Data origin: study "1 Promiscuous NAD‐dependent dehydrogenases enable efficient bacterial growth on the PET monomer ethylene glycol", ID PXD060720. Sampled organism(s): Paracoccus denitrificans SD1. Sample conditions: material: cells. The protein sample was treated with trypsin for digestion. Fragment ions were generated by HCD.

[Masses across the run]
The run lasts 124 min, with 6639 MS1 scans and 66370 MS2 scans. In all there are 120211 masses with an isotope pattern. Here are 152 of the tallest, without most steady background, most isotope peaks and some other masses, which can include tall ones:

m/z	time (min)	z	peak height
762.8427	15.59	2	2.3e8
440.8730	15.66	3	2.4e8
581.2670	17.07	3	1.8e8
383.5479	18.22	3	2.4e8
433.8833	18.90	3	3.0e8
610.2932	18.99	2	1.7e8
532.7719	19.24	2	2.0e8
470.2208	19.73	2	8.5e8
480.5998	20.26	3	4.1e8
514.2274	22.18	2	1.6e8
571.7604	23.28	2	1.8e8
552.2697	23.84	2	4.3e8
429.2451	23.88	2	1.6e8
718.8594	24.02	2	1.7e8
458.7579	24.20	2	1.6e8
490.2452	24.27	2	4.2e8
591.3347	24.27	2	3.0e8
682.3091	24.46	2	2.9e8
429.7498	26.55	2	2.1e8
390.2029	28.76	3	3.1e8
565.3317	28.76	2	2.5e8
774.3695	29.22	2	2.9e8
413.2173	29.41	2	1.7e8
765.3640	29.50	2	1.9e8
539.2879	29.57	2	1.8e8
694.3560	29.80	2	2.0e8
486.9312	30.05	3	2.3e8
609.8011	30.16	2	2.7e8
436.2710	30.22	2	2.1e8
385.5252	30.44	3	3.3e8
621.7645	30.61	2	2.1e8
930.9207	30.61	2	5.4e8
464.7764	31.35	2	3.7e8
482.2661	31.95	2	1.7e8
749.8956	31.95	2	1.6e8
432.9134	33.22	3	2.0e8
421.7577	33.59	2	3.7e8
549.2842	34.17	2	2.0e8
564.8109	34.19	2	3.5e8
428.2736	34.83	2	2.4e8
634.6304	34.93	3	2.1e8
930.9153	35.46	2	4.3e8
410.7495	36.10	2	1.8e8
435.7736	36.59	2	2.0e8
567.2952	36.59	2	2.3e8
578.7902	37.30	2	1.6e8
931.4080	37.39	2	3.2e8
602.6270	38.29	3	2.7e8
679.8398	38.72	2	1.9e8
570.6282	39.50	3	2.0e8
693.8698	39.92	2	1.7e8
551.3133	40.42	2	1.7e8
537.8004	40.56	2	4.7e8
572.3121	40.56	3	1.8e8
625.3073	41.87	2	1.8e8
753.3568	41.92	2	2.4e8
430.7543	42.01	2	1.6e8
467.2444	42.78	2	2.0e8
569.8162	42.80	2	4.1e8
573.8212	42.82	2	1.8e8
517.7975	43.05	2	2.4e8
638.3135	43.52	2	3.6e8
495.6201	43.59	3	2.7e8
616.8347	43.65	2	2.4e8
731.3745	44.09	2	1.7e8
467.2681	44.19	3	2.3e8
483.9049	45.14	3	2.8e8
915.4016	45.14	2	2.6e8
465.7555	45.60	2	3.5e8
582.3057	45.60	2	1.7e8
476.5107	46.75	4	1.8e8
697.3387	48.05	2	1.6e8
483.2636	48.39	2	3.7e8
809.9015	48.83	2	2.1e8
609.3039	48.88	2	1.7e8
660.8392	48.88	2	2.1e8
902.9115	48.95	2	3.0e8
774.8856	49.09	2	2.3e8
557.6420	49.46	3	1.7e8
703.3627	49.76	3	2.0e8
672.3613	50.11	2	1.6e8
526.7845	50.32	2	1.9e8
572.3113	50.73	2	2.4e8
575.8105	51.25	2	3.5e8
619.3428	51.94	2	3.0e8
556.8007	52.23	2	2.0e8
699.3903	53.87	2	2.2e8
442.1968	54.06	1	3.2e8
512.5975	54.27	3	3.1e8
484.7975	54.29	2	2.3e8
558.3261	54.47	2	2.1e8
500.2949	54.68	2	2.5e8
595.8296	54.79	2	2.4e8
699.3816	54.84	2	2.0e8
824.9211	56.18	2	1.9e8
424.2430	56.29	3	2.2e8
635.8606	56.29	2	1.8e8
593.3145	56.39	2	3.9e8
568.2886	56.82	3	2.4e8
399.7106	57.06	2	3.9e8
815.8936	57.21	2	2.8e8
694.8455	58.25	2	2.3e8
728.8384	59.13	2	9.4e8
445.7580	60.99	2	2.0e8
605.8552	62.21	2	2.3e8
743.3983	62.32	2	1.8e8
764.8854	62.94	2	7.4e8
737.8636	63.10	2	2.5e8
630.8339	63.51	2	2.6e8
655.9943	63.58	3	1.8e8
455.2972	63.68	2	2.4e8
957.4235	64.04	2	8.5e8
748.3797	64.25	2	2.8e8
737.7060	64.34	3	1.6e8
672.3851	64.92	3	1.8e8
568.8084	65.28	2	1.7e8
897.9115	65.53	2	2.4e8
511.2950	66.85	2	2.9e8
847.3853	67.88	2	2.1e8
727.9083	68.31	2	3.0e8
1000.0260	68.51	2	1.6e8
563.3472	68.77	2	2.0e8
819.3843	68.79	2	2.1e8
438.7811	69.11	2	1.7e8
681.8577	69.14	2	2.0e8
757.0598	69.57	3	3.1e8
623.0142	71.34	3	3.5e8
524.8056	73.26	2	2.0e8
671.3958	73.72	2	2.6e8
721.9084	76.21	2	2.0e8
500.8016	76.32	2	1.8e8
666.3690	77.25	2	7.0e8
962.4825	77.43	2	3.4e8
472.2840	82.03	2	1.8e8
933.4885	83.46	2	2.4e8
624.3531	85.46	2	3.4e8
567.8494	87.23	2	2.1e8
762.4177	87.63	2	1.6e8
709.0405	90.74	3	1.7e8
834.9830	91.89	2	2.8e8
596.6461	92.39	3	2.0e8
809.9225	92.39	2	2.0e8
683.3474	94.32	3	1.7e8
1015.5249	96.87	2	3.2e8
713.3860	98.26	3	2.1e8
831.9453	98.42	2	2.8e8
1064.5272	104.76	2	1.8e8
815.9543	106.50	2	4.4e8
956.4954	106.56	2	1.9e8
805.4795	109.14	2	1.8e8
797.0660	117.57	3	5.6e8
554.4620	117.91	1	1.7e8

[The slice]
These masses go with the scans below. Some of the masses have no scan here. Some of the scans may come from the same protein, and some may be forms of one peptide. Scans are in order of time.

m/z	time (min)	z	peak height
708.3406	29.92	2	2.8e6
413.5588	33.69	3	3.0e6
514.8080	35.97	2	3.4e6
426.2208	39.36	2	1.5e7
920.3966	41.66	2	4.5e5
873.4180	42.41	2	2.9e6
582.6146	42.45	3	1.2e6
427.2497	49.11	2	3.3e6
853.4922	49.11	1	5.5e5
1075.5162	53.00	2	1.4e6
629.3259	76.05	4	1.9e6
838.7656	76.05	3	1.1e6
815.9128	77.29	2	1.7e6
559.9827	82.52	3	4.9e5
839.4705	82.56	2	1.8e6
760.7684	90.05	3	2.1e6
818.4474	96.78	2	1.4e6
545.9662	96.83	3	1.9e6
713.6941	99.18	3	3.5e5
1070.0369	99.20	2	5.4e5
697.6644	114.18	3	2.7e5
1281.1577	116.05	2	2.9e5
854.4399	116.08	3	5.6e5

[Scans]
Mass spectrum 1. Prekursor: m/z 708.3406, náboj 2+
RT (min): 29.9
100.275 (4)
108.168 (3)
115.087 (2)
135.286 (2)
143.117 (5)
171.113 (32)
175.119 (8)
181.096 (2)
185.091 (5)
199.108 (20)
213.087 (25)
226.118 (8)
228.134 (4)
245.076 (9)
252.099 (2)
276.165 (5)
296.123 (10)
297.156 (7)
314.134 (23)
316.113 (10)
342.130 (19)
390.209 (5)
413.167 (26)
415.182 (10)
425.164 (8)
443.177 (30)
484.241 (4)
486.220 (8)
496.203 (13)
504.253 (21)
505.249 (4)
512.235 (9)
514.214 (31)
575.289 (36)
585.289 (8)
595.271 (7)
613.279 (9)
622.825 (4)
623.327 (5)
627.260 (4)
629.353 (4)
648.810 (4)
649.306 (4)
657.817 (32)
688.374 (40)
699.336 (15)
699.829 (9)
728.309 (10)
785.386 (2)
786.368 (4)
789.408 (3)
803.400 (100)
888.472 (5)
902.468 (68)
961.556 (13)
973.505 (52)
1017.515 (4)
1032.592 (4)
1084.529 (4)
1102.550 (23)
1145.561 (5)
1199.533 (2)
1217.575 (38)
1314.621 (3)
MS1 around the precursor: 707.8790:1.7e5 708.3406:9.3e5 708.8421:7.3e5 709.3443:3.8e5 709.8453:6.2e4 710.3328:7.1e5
Peak labels: a2 = 171.113, y1 = 175.119, b2-H2O = 181.096, int PD-CO = 185.091, b2 = 199.108, int PD = 213.087, int DE = 245.076, y2 = 276.165, b3-H2O = 296.123, b3 = 314.134, int DEA = 316.113, int PDE = 342.130, y3 = 390.209, int PDEA = 413.167, a4 = 415.182, b4-H2O = 425.164, b4 = 443.177, a5 = 486.220, b5-H2O = 496.203, y4 = 504.253, int PDEAV = 512.235, b5 = 514.214, y5 = 575.289, a6 = 585.289, b6-H2O = 595.271, b6 = 613.279, int PDEAVD = 627.260, y12-H2O 2+ = 648.810, y12-NH3 2+ = 649.306, y12 2+ = 657.817, y6 = 688.374, precursor-H2O 2+ = 699.336, precursor-NH3 2+ = 699.829, b7 = 728.309, y7-H2O = 785.386, y7-NH3 = 786.368, y7 = 803.400, y8 = 902.468, y9 = 973.505, y10-H2O = 1084.529, y10 = 1102.550, y11 = 1217.575, y12 = 1314.621
First choice: TPDEAVDLANNTR
Conf.: almost certain
From: Aldehyde dehydrogenase (NAD(+)) (Pden_3898, A1B8X0)

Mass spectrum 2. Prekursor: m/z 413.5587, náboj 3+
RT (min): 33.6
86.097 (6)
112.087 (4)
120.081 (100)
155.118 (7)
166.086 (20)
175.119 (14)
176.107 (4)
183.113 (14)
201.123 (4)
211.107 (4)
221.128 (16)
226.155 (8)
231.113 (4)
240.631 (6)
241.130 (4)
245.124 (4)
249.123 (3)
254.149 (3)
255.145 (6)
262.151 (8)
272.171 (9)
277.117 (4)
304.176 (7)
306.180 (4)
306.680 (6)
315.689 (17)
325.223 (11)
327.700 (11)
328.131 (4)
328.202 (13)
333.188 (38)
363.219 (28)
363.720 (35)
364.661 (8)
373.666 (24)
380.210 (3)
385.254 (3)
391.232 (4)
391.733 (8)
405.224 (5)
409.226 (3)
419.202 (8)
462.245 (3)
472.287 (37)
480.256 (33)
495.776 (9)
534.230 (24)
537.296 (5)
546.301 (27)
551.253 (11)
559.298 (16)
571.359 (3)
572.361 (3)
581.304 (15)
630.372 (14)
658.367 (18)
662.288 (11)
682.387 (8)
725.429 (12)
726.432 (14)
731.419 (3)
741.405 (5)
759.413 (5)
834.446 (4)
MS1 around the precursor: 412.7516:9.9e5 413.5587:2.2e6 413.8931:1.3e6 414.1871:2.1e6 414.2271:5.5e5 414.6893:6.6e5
Peak labels: R-NH3 immonium = 112.087, F immonium = 120.081, y1 = 175.119, int VT-H2O = 183.113, int VT = 201.123, a2 = 221.128, b2-H2O = 231.113, y4 2+ = 240.631, y2-NH3 = 245.124, b2 = 249.123, int PGV = 254.149, y2 = 262.151, y3 = 333.188, b7 2+ = 380.210, b3 = 405.224, y4-H2O = 462.245, y4 = 480.256, y9 2+ = 495.776, y10-H2O 2+ = 537.296, y10 2+ = 546.301, b5 = 559.298, y5 = 581.304, a6 = 630.372, b6 = 658.367, a7 = 731.419, b7-H2O = 741.405, b7 = 759.413, y8 = 834.446
First choice: FTRPGVTFASR
Conf.: almost certain
From: Aldehyde dehydrogenase (NAD(+)) (Pden_3898, A1B8X0)

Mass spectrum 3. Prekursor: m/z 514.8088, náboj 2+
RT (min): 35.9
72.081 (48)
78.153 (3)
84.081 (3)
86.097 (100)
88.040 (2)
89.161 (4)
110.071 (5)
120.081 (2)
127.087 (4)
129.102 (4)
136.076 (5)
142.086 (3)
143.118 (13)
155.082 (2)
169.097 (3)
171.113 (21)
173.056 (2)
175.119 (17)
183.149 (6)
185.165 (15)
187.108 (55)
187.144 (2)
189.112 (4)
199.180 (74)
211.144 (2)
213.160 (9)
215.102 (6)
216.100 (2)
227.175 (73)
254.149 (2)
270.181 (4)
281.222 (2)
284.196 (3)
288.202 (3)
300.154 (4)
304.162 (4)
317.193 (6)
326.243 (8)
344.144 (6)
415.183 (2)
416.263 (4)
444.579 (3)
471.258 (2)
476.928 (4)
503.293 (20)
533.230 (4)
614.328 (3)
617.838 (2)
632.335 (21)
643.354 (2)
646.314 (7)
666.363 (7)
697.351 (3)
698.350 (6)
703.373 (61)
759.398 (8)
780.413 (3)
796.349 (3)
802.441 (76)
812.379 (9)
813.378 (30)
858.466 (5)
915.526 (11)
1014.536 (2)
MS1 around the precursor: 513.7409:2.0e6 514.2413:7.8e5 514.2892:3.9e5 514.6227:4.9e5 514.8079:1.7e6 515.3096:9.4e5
Peak labels: V immonium = 72.081, L/I immonium = 86.097, int VA-CO = 143.118, int SV-H2O = 169.097, int VA = 171.113, y1 = 175.119, int LV-CO = 185.165, int SV = 187.108, a2 = 199.180, int LV = 213.160, b2 = 227.175, int LVA = 284.196, int VAE = 300.154, y3 = 317.193, b3 = 326.243, y4 = 416.263, y5 = 503.293, y6-H2O = 614.328, y6 = 632.335, y7 = 703.373, y8 = 802.441, y9 = 915.526
First choice: ILVAESVAAR
Conf.: almost certain
From: Aldehyde dehydrogenase (NAD(+)) (Pden_3898, A1B8X0)

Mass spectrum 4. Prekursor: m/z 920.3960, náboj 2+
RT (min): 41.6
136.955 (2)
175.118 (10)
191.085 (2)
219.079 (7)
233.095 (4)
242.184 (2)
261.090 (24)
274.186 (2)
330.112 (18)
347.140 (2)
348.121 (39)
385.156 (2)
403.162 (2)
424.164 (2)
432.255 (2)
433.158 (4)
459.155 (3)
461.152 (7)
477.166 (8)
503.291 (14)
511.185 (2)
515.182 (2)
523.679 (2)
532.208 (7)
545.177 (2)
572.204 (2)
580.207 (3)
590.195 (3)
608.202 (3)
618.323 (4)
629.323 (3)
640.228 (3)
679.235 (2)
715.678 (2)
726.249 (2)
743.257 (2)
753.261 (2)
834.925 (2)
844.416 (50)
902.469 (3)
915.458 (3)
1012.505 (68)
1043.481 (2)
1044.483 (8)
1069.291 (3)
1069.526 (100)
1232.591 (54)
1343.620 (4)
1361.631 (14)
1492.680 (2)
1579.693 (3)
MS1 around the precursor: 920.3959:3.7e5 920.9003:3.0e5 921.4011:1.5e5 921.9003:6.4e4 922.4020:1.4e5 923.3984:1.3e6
Peak labels: y1 = 175.118, int SM-CO = 191.085, int SM = 219.079, a2 = 233.095, b2 = 261.090, y2 = 274.186, b3-H2O = 330.112, b3 = 348.121, y4 = 432.255, b4-H2O = 461.152, int ESME = 477.166, y5 = 503.291, int SMEY = 511.185, a5 = 580.207, b5-H2O = 590.195, b5 = 608.202, y6 = 618.323, b6-H2O = 753.261, y8 = 844.416, y9 = 915.458, y10 = 1012.505, y11 = 1069.526, y12 = 1232.591, y13-H2O = 1343.620, y13 = 1361.631, y14 = 1492.680, y15 = 1579.693
First choice: MESMEYGPAPEDASAVR
Conf.: almost certain
From: Aldehyde dehydrogenase (NAD(+)) (Pden_3898, A1B8X0)

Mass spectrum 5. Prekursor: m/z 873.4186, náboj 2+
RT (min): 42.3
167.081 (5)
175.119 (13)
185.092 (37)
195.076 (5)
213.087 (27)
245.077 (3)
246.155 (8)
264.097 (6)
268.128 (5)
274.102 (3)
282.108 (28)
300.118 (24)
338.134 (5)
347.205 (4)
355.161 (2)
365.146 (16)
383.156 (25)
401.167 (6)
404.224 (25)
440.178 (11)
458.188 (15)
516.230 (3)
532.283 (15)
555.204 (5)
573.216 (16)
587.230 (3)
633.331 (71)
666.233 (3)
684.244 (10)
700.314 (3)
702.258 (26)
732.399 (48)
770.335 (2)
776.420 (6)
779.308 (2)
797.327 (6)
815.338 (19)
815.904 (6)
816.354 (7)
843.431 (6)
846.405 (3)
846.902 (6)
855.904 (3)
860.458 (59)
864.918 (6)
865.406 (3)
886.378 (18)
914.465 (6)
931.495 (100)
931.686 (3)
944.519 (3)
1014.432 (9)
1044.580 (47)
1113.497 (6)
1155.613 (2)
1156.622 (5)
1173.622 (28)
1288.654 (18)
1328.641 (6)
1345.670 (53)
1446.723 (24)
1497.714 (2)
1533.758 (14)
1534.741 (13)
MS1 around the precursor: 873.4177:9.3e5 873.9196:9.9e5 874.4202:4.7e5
Peak labels: y1 = 175.119, a2 = 185.092, b2-H2O = 195.076, b2 = 213.087, int DE = 245.077, y2 = 246.155, int TGD = 274.102, b3-H2O = 282.108, b3 = 300.118, y3 = 347.205, b4-H2O = 383.156, b4 = 401.167, y4 = 404.224, b5-H2O = 440.178, b5 = 458.188, y5 = 532.283, b6-H2O = 555.204, b6 = 573.216, int PSTGDE = 587.230, y6 = 633.331, b7-H2O = 684.244, b7 = 702.258, y7 = 732.399, b8-H2O = 797.327, b8 = 815.338, y16 2+ = 815.904, y8-NH3 = 843.431, y8 = 860.458, b9 = 886.378, y9-NH3 = 914.465, y9 = 931.495, b10 = 1014.432, y10 = 1044.580, b11 = 1113.497, y11-H2O = 1155.613, y11 = 1173.622, y12 = 1288.654, y13-NH3 = 1328.641, y13 = 1345.670, y14 = 1446.723, y15 = 1533.758
First choice: DPSTGDELAQVTQGTAR
Conf.: almost certain
From: Aldehyde dehydrogenase (NAD(+)) (Pden_3898, A1B8X0)

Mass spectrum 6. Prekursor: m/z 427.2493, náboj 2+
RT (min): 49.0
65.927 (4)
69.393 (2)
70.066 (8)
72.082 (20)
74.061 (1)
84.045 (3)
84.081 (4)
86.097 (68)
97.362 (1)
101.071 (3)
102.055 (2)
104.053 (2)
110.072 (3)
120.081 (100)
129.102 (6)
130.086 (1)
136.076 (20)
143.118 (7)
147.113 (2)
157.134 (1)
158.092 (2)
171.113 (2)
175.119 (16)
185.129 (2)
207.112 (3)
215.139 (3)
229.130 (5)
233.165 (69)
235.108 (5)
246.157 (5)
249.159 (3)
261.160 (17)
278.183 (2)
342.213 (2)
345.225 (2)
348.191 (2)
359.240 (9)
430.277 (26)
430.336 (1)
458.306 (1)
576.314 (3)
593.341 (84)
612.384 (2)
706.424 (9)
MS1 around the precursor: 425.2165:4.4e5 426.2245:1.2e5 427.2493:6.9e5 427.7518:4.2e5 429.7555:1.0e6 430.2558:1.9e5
Peak labels: L/I immonium = 86.097, F immonium = 120.081, Y immonium = 136.076, int AI-CO = 157.134, y1-NH3 = 158.092, y1 = 175.119, int AI = 185.129, int YA-CO = 207.112, y2-NH3 = 229.130, a2 = 233.165, int YA = 235.108, y2 = 246.157, b2 = 261.160, y3-NH3 = 342.213, int LYA = 348.191, y3 = 359.240, y4 = 430.277, y5-NH3 = 576.314, y5 = 593.341, y6 = 706.424
First choice: FLYAIAR
Conf.: almost certain
From: Aldehyde dehydrogenase (NAD(+)) (Pden_3898, A1B8X0)

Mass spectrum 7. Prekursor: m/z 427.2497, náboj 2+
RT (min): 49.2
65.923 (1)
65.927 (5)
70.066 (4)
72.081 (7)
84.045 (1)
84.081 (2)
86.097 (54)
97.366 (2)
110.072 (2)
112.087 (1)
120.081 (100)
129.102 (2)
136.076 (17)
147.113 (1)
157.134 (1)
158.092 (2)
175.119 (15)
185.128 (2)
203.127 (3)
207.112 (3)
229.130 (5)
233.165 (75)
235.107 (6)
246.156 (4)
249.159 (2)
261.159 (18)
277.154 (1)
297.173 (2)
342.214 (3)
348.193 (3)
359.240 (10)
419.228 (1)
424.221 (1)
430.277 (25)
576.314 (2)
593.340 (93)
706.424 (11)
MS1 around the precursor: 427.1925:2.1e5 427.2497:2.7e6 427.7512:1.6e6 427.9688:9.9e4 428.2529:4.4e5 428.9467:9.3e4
Same precursor as scan 6 and at about the same time. Shared peaks include that scan's b2, y1, y2, y3, y4, y5 and y6.
Peak labels: L/I immonium = 86.097, R-NH3 immonium = 112.087, F immonium = 120.081, Y immonium = 136.076, int AI-CO = 157.134, y1-NH3 = 158.092, y1 = 175.119, int AI = 185.128, int YA-CO = 207.112, y2-NH3 = 229.130, a2 = 233.165, int YA = 235.107, y2 = 246.156, int LY-CO = 249.159, b2 = 261.159, int LY = 277.154, y5 2+ = 297.173, y3-NH3 = 342.214, int LYA = 348.193, y3 = 359.240, int YAIA = 419.228, b3 = 424.221, y4 = 430.277, y5-NH3 = 576.314, y5 = 593.340, y6 = 706.424
First choice: FLYAIAR
Conf.: almost certain
From: Aldehyde dehydrogenase (NAD(+)) (Pden_3898, A1B8X0)

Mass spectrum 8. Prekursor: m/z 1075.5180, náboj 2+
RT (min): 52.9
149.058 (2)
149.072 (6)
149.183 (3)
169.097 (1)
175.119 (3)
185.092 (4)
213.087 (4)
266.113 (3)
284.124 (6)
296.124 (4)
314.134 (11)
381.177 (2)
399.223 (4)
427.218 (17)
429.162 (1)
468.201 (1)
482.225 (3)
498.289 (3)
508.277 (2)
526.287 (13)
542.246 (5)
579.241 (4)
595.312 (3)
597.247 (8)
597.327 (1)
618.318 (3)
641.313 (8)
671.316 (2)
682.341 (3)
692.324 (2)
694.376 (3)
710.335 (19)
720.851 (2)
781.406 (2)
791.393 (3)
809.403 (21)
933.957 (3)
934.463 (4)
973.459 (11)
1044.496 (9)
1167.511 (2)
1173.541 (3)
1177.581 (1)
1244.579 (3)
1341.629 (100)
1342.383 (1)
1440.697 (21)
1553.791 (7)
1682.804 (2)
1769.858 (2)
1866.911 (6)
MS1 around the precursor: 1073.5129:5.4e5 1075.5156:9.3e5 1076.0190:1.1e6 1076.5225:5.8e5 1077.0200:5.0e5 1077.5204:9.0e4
Peak labels: int PA = 169.097, y1 = 175.119, a2 = 185.092, b2 = 213.087, b3-H2O = 266.113, b3 = 284.124, int PSE-H2O = 296.124, int PSE = 314.134, b4 = 381.177, int PSEI = 427.218, int PAPSE = 482.225, int PSEIV = 526.287, b6-H2O = 579.241, int PAPSEI = 595.312, b6 = 597.247, y6 = 618.318, y13 2+ = 671.316, a7 = 682.341, b7-H2O = 692.324, b7 = 710.335, y14 2+ = 720.851, a8 = 781.406, b8-H2O = 791.393, b8 = 809.403, y18 2+ = 933.957, y18 2+ isotope = 934.463, y9 = 973.459, y10 = 1044.496, y11 = 1173.541, b12 = 1177.581, y12 = 1244.579, y13 = 1341.629, y14 = 1440.697, y15 = 1553.791, y16 = 1682.804, y17 = 1769.858, y18 = 1866.911
First choice: DPAPSEIVPAEAPEESAGIDR
Conf.: almost certain
From: Aldehyde dehydrogenase (NAD(+)) (Pden_3898, A1B8X0)

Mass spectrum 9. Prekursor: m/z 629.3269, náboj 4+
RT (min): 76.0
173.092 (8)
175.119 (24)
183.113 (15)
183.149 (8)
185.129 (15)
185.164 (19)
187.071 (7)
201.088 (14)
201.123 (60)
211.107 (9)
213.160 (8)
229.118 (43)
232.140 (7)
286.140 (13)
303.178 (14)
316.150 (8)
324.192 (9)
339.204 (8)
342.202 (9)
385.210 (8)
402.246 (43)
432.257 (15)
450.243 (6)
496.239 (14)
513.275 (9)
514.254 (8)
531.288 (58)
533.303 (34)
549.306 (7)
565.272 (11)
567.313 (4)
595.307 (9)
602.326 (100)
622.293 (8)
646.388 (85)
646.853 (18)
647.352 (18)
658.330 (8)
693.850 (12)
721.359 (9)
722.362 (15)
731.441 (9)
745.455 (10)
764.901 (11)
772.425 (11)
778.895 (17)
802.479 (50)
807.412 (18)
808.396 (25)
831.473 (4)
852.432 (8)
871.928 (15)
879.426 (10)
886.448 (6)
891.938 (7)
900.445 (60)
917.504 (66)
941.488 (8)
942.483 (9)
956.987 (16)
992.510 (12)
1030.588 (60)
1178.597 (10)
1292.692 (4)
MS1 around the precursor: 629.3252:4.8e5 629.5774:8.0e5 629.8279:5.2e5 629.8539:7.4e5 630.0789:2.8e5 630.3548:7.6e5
Peak labels: int AE-CO = 173.092, y1 = 175.119, b2 = 185.129, int GE = 187.071, int AE = 201.088, int EV-CO = 201.123, int EV-H2O = 211.107, int EV = 229.118, y2 = 303.178, y3 = 402.246, b5 = 450.243, y4-H2O = 513.275, y4 = 531.288, b6 = 565.272, y5 = 602.326, b7 = 622.293, b13 2+ = 658.330, b14 2+ = 693.850, b8 = 721.359, b15 2+ = 722.362, y7 = 772.425, b16 2+ = 778.895, b17 2+ = 807.412, b9 = 808.396, b18 2+ = 871.928, b10 = 879.426, b19 2+ = 900.445, b20 2+ = 956.987, b11 = 992.510, b12 = 1178.597
First choice: ALAGHDGVSAIWHAGLGEGLAEVQR
Conf.: almost certain
From: Aldehyde dehydrogenase (NAD(+)) (Pden_3898, A1B8X0)

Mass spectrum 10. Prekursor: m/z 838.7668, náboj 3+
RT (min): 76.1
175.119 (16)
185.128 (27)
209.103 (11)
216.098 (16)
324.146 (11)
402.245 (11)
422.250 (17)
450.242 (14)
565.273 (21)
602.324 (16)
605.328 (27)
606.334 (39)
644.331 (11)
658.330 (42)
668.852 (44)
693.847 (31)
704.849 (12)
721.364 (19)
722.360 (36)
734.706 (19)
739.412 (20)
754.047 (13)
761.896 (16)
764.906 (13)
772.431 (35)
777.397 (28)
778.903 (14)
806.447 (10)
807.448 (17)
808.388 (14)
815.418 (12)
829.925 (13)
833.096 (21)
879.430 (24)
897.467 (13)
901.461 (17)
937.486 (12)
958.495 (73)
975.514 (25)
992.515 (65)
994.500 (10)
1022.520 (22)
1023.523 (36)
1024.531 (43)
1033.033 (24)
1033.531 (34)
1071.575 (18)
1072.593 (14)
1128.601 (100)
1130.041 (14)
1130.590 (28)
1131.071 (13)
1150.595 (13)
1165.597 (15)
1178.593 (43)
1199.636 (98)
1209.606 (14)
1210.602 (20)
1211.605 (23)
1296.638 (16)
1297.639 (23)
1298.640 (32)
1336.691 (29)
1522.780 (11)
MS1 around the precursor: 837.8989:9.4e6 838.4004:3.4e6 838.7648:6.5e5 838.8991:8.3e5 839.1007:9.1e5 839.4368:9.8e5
The same neutral mass as scan 9, at another charge and at about the same time. The peaks in common include that scan's b13 2+, b14 2+, b15 2+, b16 2+, y1, y3, y5 and y7.
Peak labels: y1 = 175.119, b2 = 185.128, int HA = 209.103, int WH = 324.146, y3 = 402.245, a5 = 422.250, b5 = 450.242, b6 = 565.273, y5 = 602.324, b13 2+ = 658.330, y13 2+ = 668.852, b14 2+ = 693.847, b8 = 721.364, b15 2+ = 722.360, y14 2+ = 761.896, y7 = 772.431, y23 3+ = 777.397, b16 2+ = 778.903, b9 = 808.388, precursor-NH3 3+ = 833.096, b10 = 879.430, y17 2+ = 897.467, y9 = 958.495, y19 2+ = 975.514, b11 = 992.515, y20 2+ = 1033.033, y20 2+ isotope = 1033.531, y10 = 1071.575, y11 = 1128.601, a12 = 1150.595, b12 = 1178.593, y12 = 1199.636, b13-H2O = 1297.639, b13-H2O isotope = 1298.640, y13 = 1336.691, y14 = 1522.780
First choice: ALAGHDGVSAIWHAGLGEGLAEVQR
Conf.: almost certain
From: Aldehyde dehydrogenase (NAD(+)) (Pden_3898, A1B8X0)

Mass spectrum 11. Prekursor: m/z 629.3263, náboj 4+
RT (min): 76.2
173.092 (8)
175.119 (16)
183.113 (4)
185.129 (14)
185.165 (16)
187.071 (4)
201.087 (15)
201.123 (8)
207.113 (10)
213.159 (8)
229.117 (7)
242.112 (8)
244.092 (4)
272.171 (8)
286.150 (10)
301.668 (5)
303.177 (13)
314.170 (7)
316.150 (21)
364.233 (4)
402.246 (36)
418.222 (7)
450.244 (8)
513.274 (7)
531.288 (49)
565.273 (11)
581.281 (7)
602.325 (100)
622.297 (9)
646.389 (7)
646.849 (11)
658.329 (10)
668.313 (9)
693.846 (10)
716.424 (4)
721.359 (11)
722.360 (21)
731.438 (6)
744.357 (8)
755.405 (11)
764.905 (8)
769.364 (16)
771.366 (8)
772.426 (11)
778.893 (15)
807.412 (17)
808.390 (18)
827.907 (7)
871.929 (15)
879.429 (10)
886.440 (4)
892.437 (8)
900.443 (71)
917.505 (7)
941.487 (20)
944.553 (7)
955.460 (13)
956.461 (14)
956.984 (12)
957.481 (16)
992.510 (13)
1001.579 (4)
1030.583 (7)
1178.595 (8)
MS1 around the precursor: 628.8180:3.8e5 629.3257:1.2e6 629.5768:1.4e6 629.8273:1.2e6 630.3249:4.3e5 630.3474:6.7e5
Same precursor as scan 9 and at about the same time. Recurring here: scan 9's b19 2+, b20 2+, y1, y2, y3, y4, y5 and y7.
Peak labels: int AE-CO = 173.092, y1 = 175.119, b2 = 185.129, int GE = 187.071, int AE = 201.087, int EV-CO = 201.123, int EV = 229.117, int GEG = 244.092, y2-NH3 = 286.150, y5 2+ = 301.668, y2 = 303.177, int LAE = 314.170, y3 = 402.246, b5 = 450.244, y4-H2O = 513.274, y4 = 531.288, b6 = 565.273, y5 = 602.325, b7 = 622.297, b13 2+ = 658.329, b14 2+ = 693.846, b8 = 721.359, b15 2+ = 722.360, y7-NH3 = 755.405, y7 = 772.426, b16 2+ = 778.893, b17 2+ = 807.412, b9 = 808.390, b18 2+ = 871.929, b10 = 879.429, b19 2+ = 900.443, b20 2+ = 956.984, b20 2+ isotope = 957.481, b11 = 992.510, b12 = 1178.595
First choice: ALAGHDGVSAIWHAGLGEGLAEVQR
Conf.: almost certain
From: Aldehyde dehydrogenase (NAD(+)) (Pden_3898, A1B8X0)

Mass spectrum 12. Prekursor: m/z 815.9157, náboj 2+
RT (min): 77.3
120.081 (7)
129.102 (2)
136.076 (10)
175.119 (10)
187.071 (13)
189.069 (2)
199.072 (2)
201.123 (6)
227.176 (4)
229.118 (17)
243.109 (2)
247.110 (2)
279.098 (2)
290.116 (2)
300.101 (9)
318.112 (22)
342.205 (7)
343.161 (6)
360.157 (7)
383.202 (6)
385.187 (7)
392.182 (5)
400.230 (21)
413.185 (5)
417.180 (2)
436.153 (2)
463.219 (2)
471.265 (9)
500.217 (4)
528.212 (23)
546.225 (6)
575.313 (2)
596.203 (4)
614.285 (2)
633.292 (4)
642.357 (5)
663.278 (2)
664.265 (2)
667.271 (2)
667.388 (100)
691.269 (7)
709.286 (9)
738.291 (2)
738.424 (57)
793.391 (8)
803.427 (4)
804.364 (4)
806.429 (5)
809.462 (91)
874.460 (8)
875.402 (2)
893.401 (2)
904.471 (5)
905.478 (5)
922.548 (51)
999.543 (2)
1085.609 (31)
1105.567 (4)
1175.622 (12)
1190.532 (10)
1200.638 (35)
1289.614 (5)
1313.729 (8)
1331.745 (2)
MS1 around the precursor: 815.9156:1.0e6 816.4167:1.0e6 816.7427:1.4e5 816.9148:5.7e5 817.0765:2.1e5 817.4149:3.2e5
Peak labels: Y immonium = 136.076, y1 = 175.119, b2 = 187.071, int GM = 189.069, int LD-CO = 201.123, int LD = 229.118, int DY = 279.098, a3 = 290.116, b3-H2O = 300.101, b3 = 318.112, int MLD = 360.157, y3-NH3 = 383.202, int LDY = 392.182, y3 = 400.230, b4-H2O = 413.185, int GMLD = 417.180, int DYLA = 463.219, y4 = 471.265, b5-H2O = 528.212, b5 = 546.225, y6 = 667.388, b6-H2O = 691.269, b6 = 709.286, y7 = 738.424, b7-H2O = 804.364, y8 = 809.462, b8-H2O = 875.402, b8 = 893.401, y9 = 922.548, y10 = 1085.609, y11 = 1200.638, y12 = 1313.729
First choice: EGMLDYLAAPVAPQR
Conf.: almost certain
From: Aldehyde dehydrogenase (NAD(+)) (Pden_3898, A1B8X0)

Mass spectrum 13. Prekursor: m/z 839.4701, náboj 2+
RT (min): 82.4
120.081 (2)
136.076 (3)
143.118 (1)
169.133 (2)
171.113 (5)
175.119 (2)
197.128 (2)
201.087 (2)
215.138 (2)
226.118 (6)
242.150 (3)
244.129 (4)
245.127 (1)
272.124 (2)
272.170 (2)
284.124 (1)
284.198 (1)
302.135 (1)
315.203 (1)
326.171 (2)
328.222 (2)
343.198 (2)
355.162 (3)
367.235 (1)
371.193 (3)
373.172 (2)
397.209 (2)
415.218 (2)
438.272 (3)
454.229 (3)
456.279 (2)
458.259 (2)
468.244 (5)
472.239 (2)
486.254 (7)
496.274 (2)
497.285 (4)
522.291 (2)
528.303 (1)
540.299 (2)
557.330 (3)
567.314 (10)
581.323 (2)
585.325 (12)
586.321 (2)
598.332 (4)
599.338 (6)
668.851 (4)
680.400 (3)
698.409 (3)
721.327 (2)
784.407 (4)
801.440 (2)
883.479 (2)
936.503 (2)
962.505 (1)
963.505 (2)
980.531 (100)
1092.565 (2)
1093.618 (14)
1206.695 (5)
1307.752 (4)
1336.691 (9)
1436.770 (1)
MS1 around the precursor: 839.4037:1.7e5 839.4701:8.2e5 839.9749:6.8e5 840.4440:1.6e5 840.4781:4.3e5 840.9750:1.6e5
Peak labels: a2 = 143.118, int PV-CO = 169.133, b2 = 171.113, y1 = 175.119, int PV = 197.128, int AE = 201.087, int TL = 215.138, int PQ = 226.118, b3 = 242.150, int AAE = 272.124, y2 = 272.170, int AET-H2O = 284.124, int AET = 302.135, int TLI = 328.222, a4 = 343.198, b4 = 371.193, int AAET = 373.172, int AETL = 415.218, b5-H2O = 454.229, b5 = 472.239, y4 = 497.285, a6 = 557.330, b6-H2O = 567.314, b6 = 585.325, y5 = 598.332, b7-H2O = 680.400, b7 = 698.409, y6 = 784.407, y7 = 883.479, y8-NH3 = 963.505, y8 = 980.531, y9 = 1093.618, y10 = 1206.695, y11 = 1307.752
First choice: VAAETLIPVWTPQPR
Conf.: almost certain
From: Aldehyde dehydrogenase (NAD(+)) (Pden_3898, A1B8X0)

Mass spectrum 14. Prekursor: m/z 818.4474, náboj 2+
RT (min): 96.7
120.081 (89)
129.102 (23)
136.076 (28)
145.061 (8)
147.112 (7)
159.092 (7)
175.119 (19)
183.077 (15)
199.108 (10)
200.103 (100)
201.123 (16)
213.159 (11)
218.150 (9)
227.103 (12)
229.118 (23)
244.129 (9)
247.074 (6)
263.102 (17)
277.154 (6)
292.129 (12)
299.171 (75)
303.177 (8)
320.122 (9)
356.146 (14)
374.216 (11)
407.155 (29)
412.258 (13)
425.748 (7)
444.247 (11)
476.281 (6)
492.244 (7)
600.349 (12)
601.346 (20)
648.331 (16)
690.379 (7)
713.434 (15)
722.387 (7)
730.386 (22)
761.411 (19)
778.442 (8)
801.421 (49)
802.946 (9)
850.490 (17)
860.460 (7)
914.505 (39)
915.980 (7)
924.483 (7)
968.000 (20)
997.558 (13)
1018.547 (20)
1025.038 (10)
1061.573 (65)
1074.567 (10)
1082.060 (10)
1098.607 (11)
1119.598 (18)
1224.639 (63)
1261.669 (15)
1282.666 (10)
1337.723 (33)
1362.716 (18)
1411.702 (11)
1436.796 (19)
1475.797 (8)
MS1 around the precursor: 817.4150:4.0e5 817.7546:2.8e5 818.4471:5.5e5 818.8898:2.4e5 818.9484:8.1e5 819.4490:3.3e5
Peak labels: F immonium = 120.081, Y immonium = 136.076, y1 = 175.119, b2-NH3 = 183.077, b2 = 200.103, int VL = 213.159, int LY = 277.154, b3 = 299.171, y2 = 303.177, y3 = 374.216, b4 = 412.258, y5 = 601.346, b6 = 722.387, y6 = 730.386, y7 = 801.421, y8 = 914.505, y9 = 1061.573, y10 = 1224.639, y11 = 1337.723, y12 = 1436.796
First choice: AQVLYFLAENLAQR
Conf.: almost certain
From: Aldehyde dehydrogenase (NAD(+)) (Pden_3898, A1B8X0)

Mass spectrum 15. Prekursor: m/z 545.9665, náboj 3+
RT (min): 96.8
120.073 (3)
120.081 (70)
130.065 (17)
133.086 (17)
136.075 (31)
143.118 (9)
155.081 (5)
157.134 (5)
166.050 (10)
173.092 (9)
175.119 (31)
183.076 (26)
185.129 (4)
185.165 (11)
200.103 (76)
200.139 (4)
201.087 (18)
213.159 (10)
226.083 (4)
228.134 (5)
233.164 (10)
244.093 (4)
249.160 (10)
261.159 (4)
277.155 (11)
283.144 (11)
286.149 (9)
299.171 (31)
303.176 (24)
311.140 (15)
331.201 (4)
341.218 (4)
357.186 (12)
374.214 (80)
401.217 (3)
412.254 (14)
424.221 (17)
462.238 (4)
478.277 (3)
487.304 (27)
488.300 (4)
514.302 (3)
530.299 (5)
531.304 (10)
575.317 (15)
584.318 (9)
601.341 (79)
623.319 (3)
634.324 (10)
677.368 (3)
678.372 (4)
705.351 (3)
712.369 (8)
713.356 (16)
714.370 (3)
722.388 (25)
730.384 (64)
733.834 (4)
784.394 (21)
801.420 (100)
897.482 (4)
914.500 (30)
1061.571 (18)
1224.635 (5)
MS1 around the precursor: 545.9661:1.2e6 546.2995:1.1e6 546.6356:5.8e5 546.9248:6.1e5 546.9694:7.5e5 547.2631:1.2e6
The same neutral mass as scan 14, in a different charge state and at about the same time. Shared peaks include scan 14's y2, y3, y5, y6, y7, y8, y9 and y10.
Peak labels: F immonium = 120.081, Y immonium = 136.075, int LA-CO = 157.134, int AE-CO = 173.092, y1 = 175.119, b2-NH3 = 183.076, int LA = 185.129, int VL-CO = 185.165, b2 = 200.103, int QV-CO = 200.139, int AE = 201.087, int VL = 213.159, int EN-H2O = 226.083, int QV = 228.134, int FL-CO = 233.164, int EN = 244.093, int LY-CO = 249.160, int FL = 261.159, int LY = 277.155, int YF-CO = 283.144, y2-NH3 = 286.149, b3 = 299.171, y2 = 303.176, int YF = 311.140, int QVL = 341.218, y3-NH3 = 357.186, y3 = 374.214, y7 2+ = 401.217, b4 = 412.254, int LYF = 424.221, b5 = 575.317, y5-NH3 = 584.318, y5 = 601.341, y6-H2O = 712.369, y6-NH3 = 713.356, b6 = 722.388, y6 = 730.384, y7-NH3 = 784.394, y7 = 801.420, y8-NH3 = 897.482, y8 = 914.500, y9 = 1061.571, y10 = 1224.635
First choice: AQVLYFLAENLAQR
Conf.: almost certain
From: Aldehyde dehydrogenase (NAD(+)) (Pden_3898, A1B8X0)

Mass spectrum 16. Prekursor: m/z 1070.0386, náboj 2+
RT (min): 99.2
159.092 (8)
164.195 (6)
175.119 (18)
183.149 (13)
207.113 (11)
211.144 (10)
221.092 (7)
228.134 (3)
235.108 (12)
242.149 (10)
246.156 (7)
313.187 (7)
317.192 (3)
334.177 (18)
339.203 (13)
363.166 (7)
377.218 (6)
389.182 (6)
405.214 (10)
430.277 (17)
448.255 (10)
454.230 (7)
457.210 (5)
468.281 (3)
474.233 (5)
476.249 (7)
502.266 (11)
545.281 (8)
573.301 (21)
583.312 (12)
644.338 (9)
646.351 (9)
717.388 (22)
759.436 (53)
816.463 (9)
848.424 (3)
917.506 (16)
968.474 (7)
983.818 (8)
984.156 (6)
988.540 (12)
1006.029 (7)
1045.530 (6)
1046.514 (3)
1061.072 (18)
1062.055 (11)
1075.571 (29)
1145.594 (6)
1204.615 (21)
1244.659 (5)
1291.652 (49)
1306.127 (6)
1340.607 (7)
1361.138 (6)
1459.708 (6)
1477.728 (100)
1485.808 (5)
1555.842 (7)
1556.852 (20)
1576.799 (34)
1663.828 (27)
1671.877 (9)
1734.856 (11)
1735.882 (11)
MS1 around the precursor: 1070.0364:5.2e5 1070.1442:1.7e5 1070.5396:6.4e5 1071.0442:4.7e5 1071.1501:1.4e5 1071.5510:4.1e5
Peak labels: W immonium = 159.092, y1 = 175.119, b2 = 221.092, int GLA = 242.149, y2 = 246.156, int GLAA = 313.187, y3 = 317.192, b3 = 334.177, a4 = 377.218, b4 = 405.214, y4 = 430.277, a5 = 448.255, b5 = 476.249, b7-H2O = 644.338, y6 = 646.351, y7 = 717.388, y8 = 816.463, b8 = 848.424, y9 = 917.506, y10 = 988.540, y11 = 1075.571, y12 = 1204.615, y13 = 1291.652, y14-H2O = 1459.708, y14 = 1477.728, y15 = 1576.799, y16 = 1663.828, y17 = 1734.856
First choice: YGLAASVWSESATVATDLAAR
Conf.: almost certain
From: Aldehyde dehydrogenase (NAD(+)) (Pden_3898, A1B8X0)

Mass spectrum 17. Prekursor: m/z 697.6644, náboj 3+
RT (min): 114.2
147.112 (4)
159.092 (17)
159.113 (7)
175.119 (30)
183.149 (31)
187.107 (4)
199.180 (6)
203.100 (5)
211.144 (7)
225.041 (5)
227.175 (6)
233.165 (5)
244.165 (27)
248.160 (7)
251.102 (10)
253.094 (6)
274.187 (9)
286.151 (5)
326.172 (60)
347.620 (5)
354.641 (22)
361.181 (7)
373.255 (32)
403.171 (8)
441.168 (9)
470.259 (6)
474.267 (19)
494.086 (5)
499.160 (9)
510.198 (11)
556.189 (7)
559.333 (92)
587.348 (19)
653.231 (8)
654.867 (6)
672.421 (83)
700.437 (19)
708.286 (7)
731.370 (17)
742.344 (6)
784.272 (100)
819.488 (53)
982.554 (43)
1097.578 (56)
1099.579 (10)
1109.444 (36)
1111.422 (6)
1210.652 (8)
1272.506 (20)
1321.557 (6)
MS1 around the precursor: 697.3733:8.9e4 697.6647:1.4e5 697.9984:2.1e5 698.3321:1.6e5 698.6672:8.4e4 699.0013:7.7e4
Peak labels: W immonium = 159.092, y1 = 175.119, int PL-CO = 183.149, int PL = 211.144, int HD = 253.094, y2 = 274.187, int PLD = 326.172, y3 = 373.255, b8 2+ = 441.168, b4 = 499.160, b5 = 556.189, y4 = 559.333, b6 = 653.231, y5 = 672.421, b7 = 784.272, y6 = 819.488, y7 = 982.554, y8 = 1097.578, b10 = 1109.444, y9 = 1210.652, b11 = 1272.506
First choice: DMHDGPMPLDYFLWVVR
Conf.: almost certain
From: Beta-lactamase domain protein (Pden_3218, A1B705)

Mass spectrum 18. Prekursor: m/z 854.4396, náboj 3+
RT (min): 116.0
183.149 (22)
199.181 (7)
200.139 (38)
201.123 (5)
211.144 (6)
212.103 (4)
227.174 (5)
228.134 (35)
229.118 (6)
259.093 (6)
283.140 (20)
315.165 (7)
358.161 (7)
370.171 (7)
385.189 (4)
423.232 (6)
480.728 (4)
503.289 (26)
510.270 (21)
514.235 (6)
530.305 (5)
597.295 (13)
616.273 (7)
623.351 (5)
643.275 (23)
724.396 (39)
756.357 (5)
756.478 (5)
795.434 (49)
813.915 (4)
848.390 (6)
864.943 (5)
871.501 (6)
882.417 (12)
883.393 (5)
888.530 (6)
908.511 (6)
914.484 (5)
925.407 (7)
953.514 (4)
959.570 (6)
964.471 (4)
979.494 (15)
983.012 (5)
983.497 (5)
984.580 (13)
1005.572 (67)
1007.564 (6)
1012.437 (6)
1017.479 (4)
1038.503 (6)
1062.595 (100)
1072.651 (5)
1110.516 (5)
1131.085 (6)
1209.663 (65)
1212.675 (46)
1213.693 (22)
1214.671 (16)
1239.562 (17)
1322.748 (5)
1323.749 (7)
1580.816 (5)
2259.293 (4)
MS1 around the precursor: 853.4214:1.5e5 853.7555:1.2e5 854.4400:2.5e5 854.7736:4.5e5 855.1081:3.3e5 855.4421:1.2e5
Peak labels: int PI-CO = 183.149, a2 = 200.139, int IS = 201.123, int PI = 211.144, int NP = 212.103, b2 = 228.134, int VE = 229.118, int EE = 259.093, int PAN = 283.140, b3 = 315.165, int VEE = 358.161, int SPAN = 370.171, int PGMV = 385.189, y3 = 423.232, y9 2+ = 503.289, y4 = 510.270, int PGMVE = 514.235, b6 = 597.295, y5 = 623.351, int PGMVEE = 643.275, y6 = 724.396, y7 = 795.434, b9 = 882.417, y8 = 908.511, b10-NH3 = 964.471, y18 2+ = 983.012, y9 = 1005.572, y10 = 1062.595, b11 = 1110.516, y11 = 1209.663, b12 = 1239.562, y12 = 1322.748, y12 isotope = 1323.749, y14 = 1580.816
First choice: NISPANPGMVEEIFGPIATLSTFR
Conf.: almost certain
From: Aldehyde dehydrogenase (NAD(+)) (Pden_3898, A1B8X0)

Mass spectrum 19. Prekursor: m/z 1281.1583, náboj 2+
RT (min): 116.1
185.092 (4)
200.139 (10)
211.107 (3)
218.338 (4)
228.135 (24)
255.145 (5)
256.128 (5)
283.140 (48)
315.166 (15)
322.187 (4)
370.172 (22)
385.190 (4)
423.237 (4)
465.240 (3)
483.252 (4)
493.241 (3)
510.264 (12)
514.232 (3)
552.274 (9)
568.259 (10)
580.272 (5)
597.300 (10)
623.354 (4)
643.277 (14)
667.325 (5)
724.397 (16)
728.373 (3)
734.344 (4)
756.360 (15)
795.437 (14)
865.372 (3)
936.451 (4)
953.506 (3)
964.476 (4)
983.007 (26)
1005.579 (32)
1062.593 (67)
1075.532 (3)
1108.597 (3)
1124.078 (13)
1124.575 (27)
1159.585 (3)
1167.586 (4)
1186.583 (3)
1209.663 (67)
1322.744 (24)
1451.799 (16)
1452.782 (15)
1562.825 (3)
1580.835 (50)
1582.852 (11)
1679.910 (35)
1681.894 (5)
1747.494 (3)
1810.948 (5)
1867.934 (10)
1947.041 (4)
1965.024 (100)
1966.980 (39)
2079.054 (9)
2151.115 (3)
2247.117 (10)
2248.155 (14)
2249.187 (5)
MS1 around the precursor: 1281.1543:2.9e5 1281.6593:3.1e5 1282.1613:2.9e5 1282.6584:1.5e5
Same neutral mass as scan 18, at another charge and at about the same time. Recurring here: that scan's y6, y7, y9, y10, y11, y12, y14 and y18 2+.
Peak labels: int SP = 185.092, a2 = 200.139, b2-NH3 = 211.107, b2 = 228.135, int SPA = 256.128, int PAN = 283.140, b3 = 315.166, y2 = 322.187, int SPAN = 370.172, int PGMV = 385.190, y3 = 423.237, b5-H2O = 465.240, b5 = 483.252, y4-NH3 = 493.241, y4 = 510.264, int PGMVE = 514.232, int PANPGM = 568.259, b6-NH3 = 580.272, b6 = 597.300, y5 = 623.354, int PGMVEE = 643.277, y6 = 724.397, b8-NH3 = 734.344, y7 = 795.437, b9-NH3 = 865.372, y18 2+ = 983.007, y9 = 1005.579, y10 = 1062.593, y20 2+ = 1075.532, y21 2+ = 1124.078, y21 2+ isotope = 1124.575, y22 2+ = 1167.586, y11 = 1209.663, y12 = 1322.744, y13 = 1451.799, y14-H2O = 1562.825, y14 = 1580.835, y15 = 1679.910, y16 = 1810.948, y17 = 1867.934, y18-H2O = 1947.041, y18 = 1965.024, y19 = 2079.054, y21 = 2247.117
First choice: NISPANPGMVEEIFGPIATLSTFR
Conf.: almost certain
From: Aldehyde dehydrogenase (NAD(+)) (Pden_3898, A1B8X0)

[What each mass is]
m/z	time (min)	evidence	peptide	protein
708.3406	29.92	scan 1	TPDEAVDLANNTR	Aldehyde dehydrogenase (NAD(+)) (A1B8X0)
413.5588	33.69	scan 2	FTRPGVTFASR	Aldehyde dehydrogenase (NAD(+)) (A1B8X0)
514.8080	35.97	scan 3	ILVAESVAAR	Aldehyde dehydrogenase (NAD(+)) (A1B8X0)
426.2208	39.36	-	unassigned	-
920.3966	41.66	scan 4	MESMEYGPAPEDASAVR	Aldehyde dehydrogenase (NAD(+)) (A1B8X0)
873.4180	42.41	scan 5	DPSTGDELAQVTQGTAR	Aldehyde dehydrogenase (NAD(+)) (A1B8X0)
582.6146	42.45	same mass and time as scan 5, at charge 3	DPSTGDELAQVTQGTAR	Aldehyde dehydrogenase (NAD(+)) (A1B8X0)
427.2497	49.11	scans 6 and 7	FLYAIAR	Aldehyde dehydrogenase (NAD(+)) (A1B8X0)
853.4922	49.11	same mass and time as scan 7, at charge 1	FLYAIAR	Aldehyde dehydrogenase (NAD(+)) (A1B8X0)
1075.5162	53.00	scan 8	DPAPSEIVPAEAPEESAGIDR	Aldehyde dehydrogenase (NAD(+)) (A1B8X0)
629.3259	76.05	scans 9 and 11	ALAGHDGVSAIWHAGLGEGLAEVQR	Aldehyde dehydrogenase (NAD(+)) (A1B8X0)
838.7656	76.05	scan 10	ALAGHDGVSAIWHAGLGEGLAEVQR	Aldehyde dehydrogenase (NAD(+)) (A1B8X0)
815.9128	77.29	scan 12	EGMLDYLAAPVAPQR	Aldehyde dehydrogenase (NAD(+)) (A1B8X0)
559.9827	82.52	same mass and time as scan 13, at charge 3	VAAETLIPVWTPQPR	Aldehyde dehydrogenase (NAD(+)) (A1B8X0)
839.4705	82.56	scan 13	VAAETLIPVWTPQPR	Aldehyde dehydrogenase (NAD(+)) (A1B8X0)
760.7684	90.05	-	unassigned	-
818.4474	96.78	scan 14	AQVLYFLAENLAQR	Aldehyde dehydrogenase (NAD(+)) (A1B8X0)
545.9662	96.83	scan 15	AQVLYFLAENLAQR	Aldehyde dehydrogenase (NAD(+)) (A1B8X0)
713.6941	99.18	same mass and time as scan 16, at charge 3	YGLAASVWSESATVATDLAAR	Aldehyde dehydrogenase (NAD(+)) (A1B8X0)
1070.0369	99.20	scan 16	YGLAASVWSESATVATDLAAR	Aldehyde dehydrogenase (NAD(+)) (A1B8X0)
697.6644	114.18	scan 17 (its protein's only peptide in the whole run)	DMHDGPMPLDYFLWVVR	Beta-lactamase domain protein (A1B705) (rests on one peptide)
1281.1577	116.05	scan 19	NISPANPGMVEEIFGPIATLSTFR	Aldehyde dehydrogenase (NAD(+)) (A1B8X0)
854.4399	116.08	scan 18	NISPANPGMVEEIFGPIATLSTFR	Aldehyde dehydrogenase (NAD(+)) (A1B8X0)

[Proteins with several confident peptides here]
- Scans 1, 2, 3, 4, 5, 6, 7, 8, 9, 10, 11, 12, 13, 14, 15, 16, 18 and 19: 13 peptides of Aldehyde dehydrogenase (NAD(+)) (Pden_3898, A1B8X0). These scans cover residues 8-24, 41-68, 95-101, 303-312, 380-437, 472-507, 564-577 and 699-738 of its 776 residues.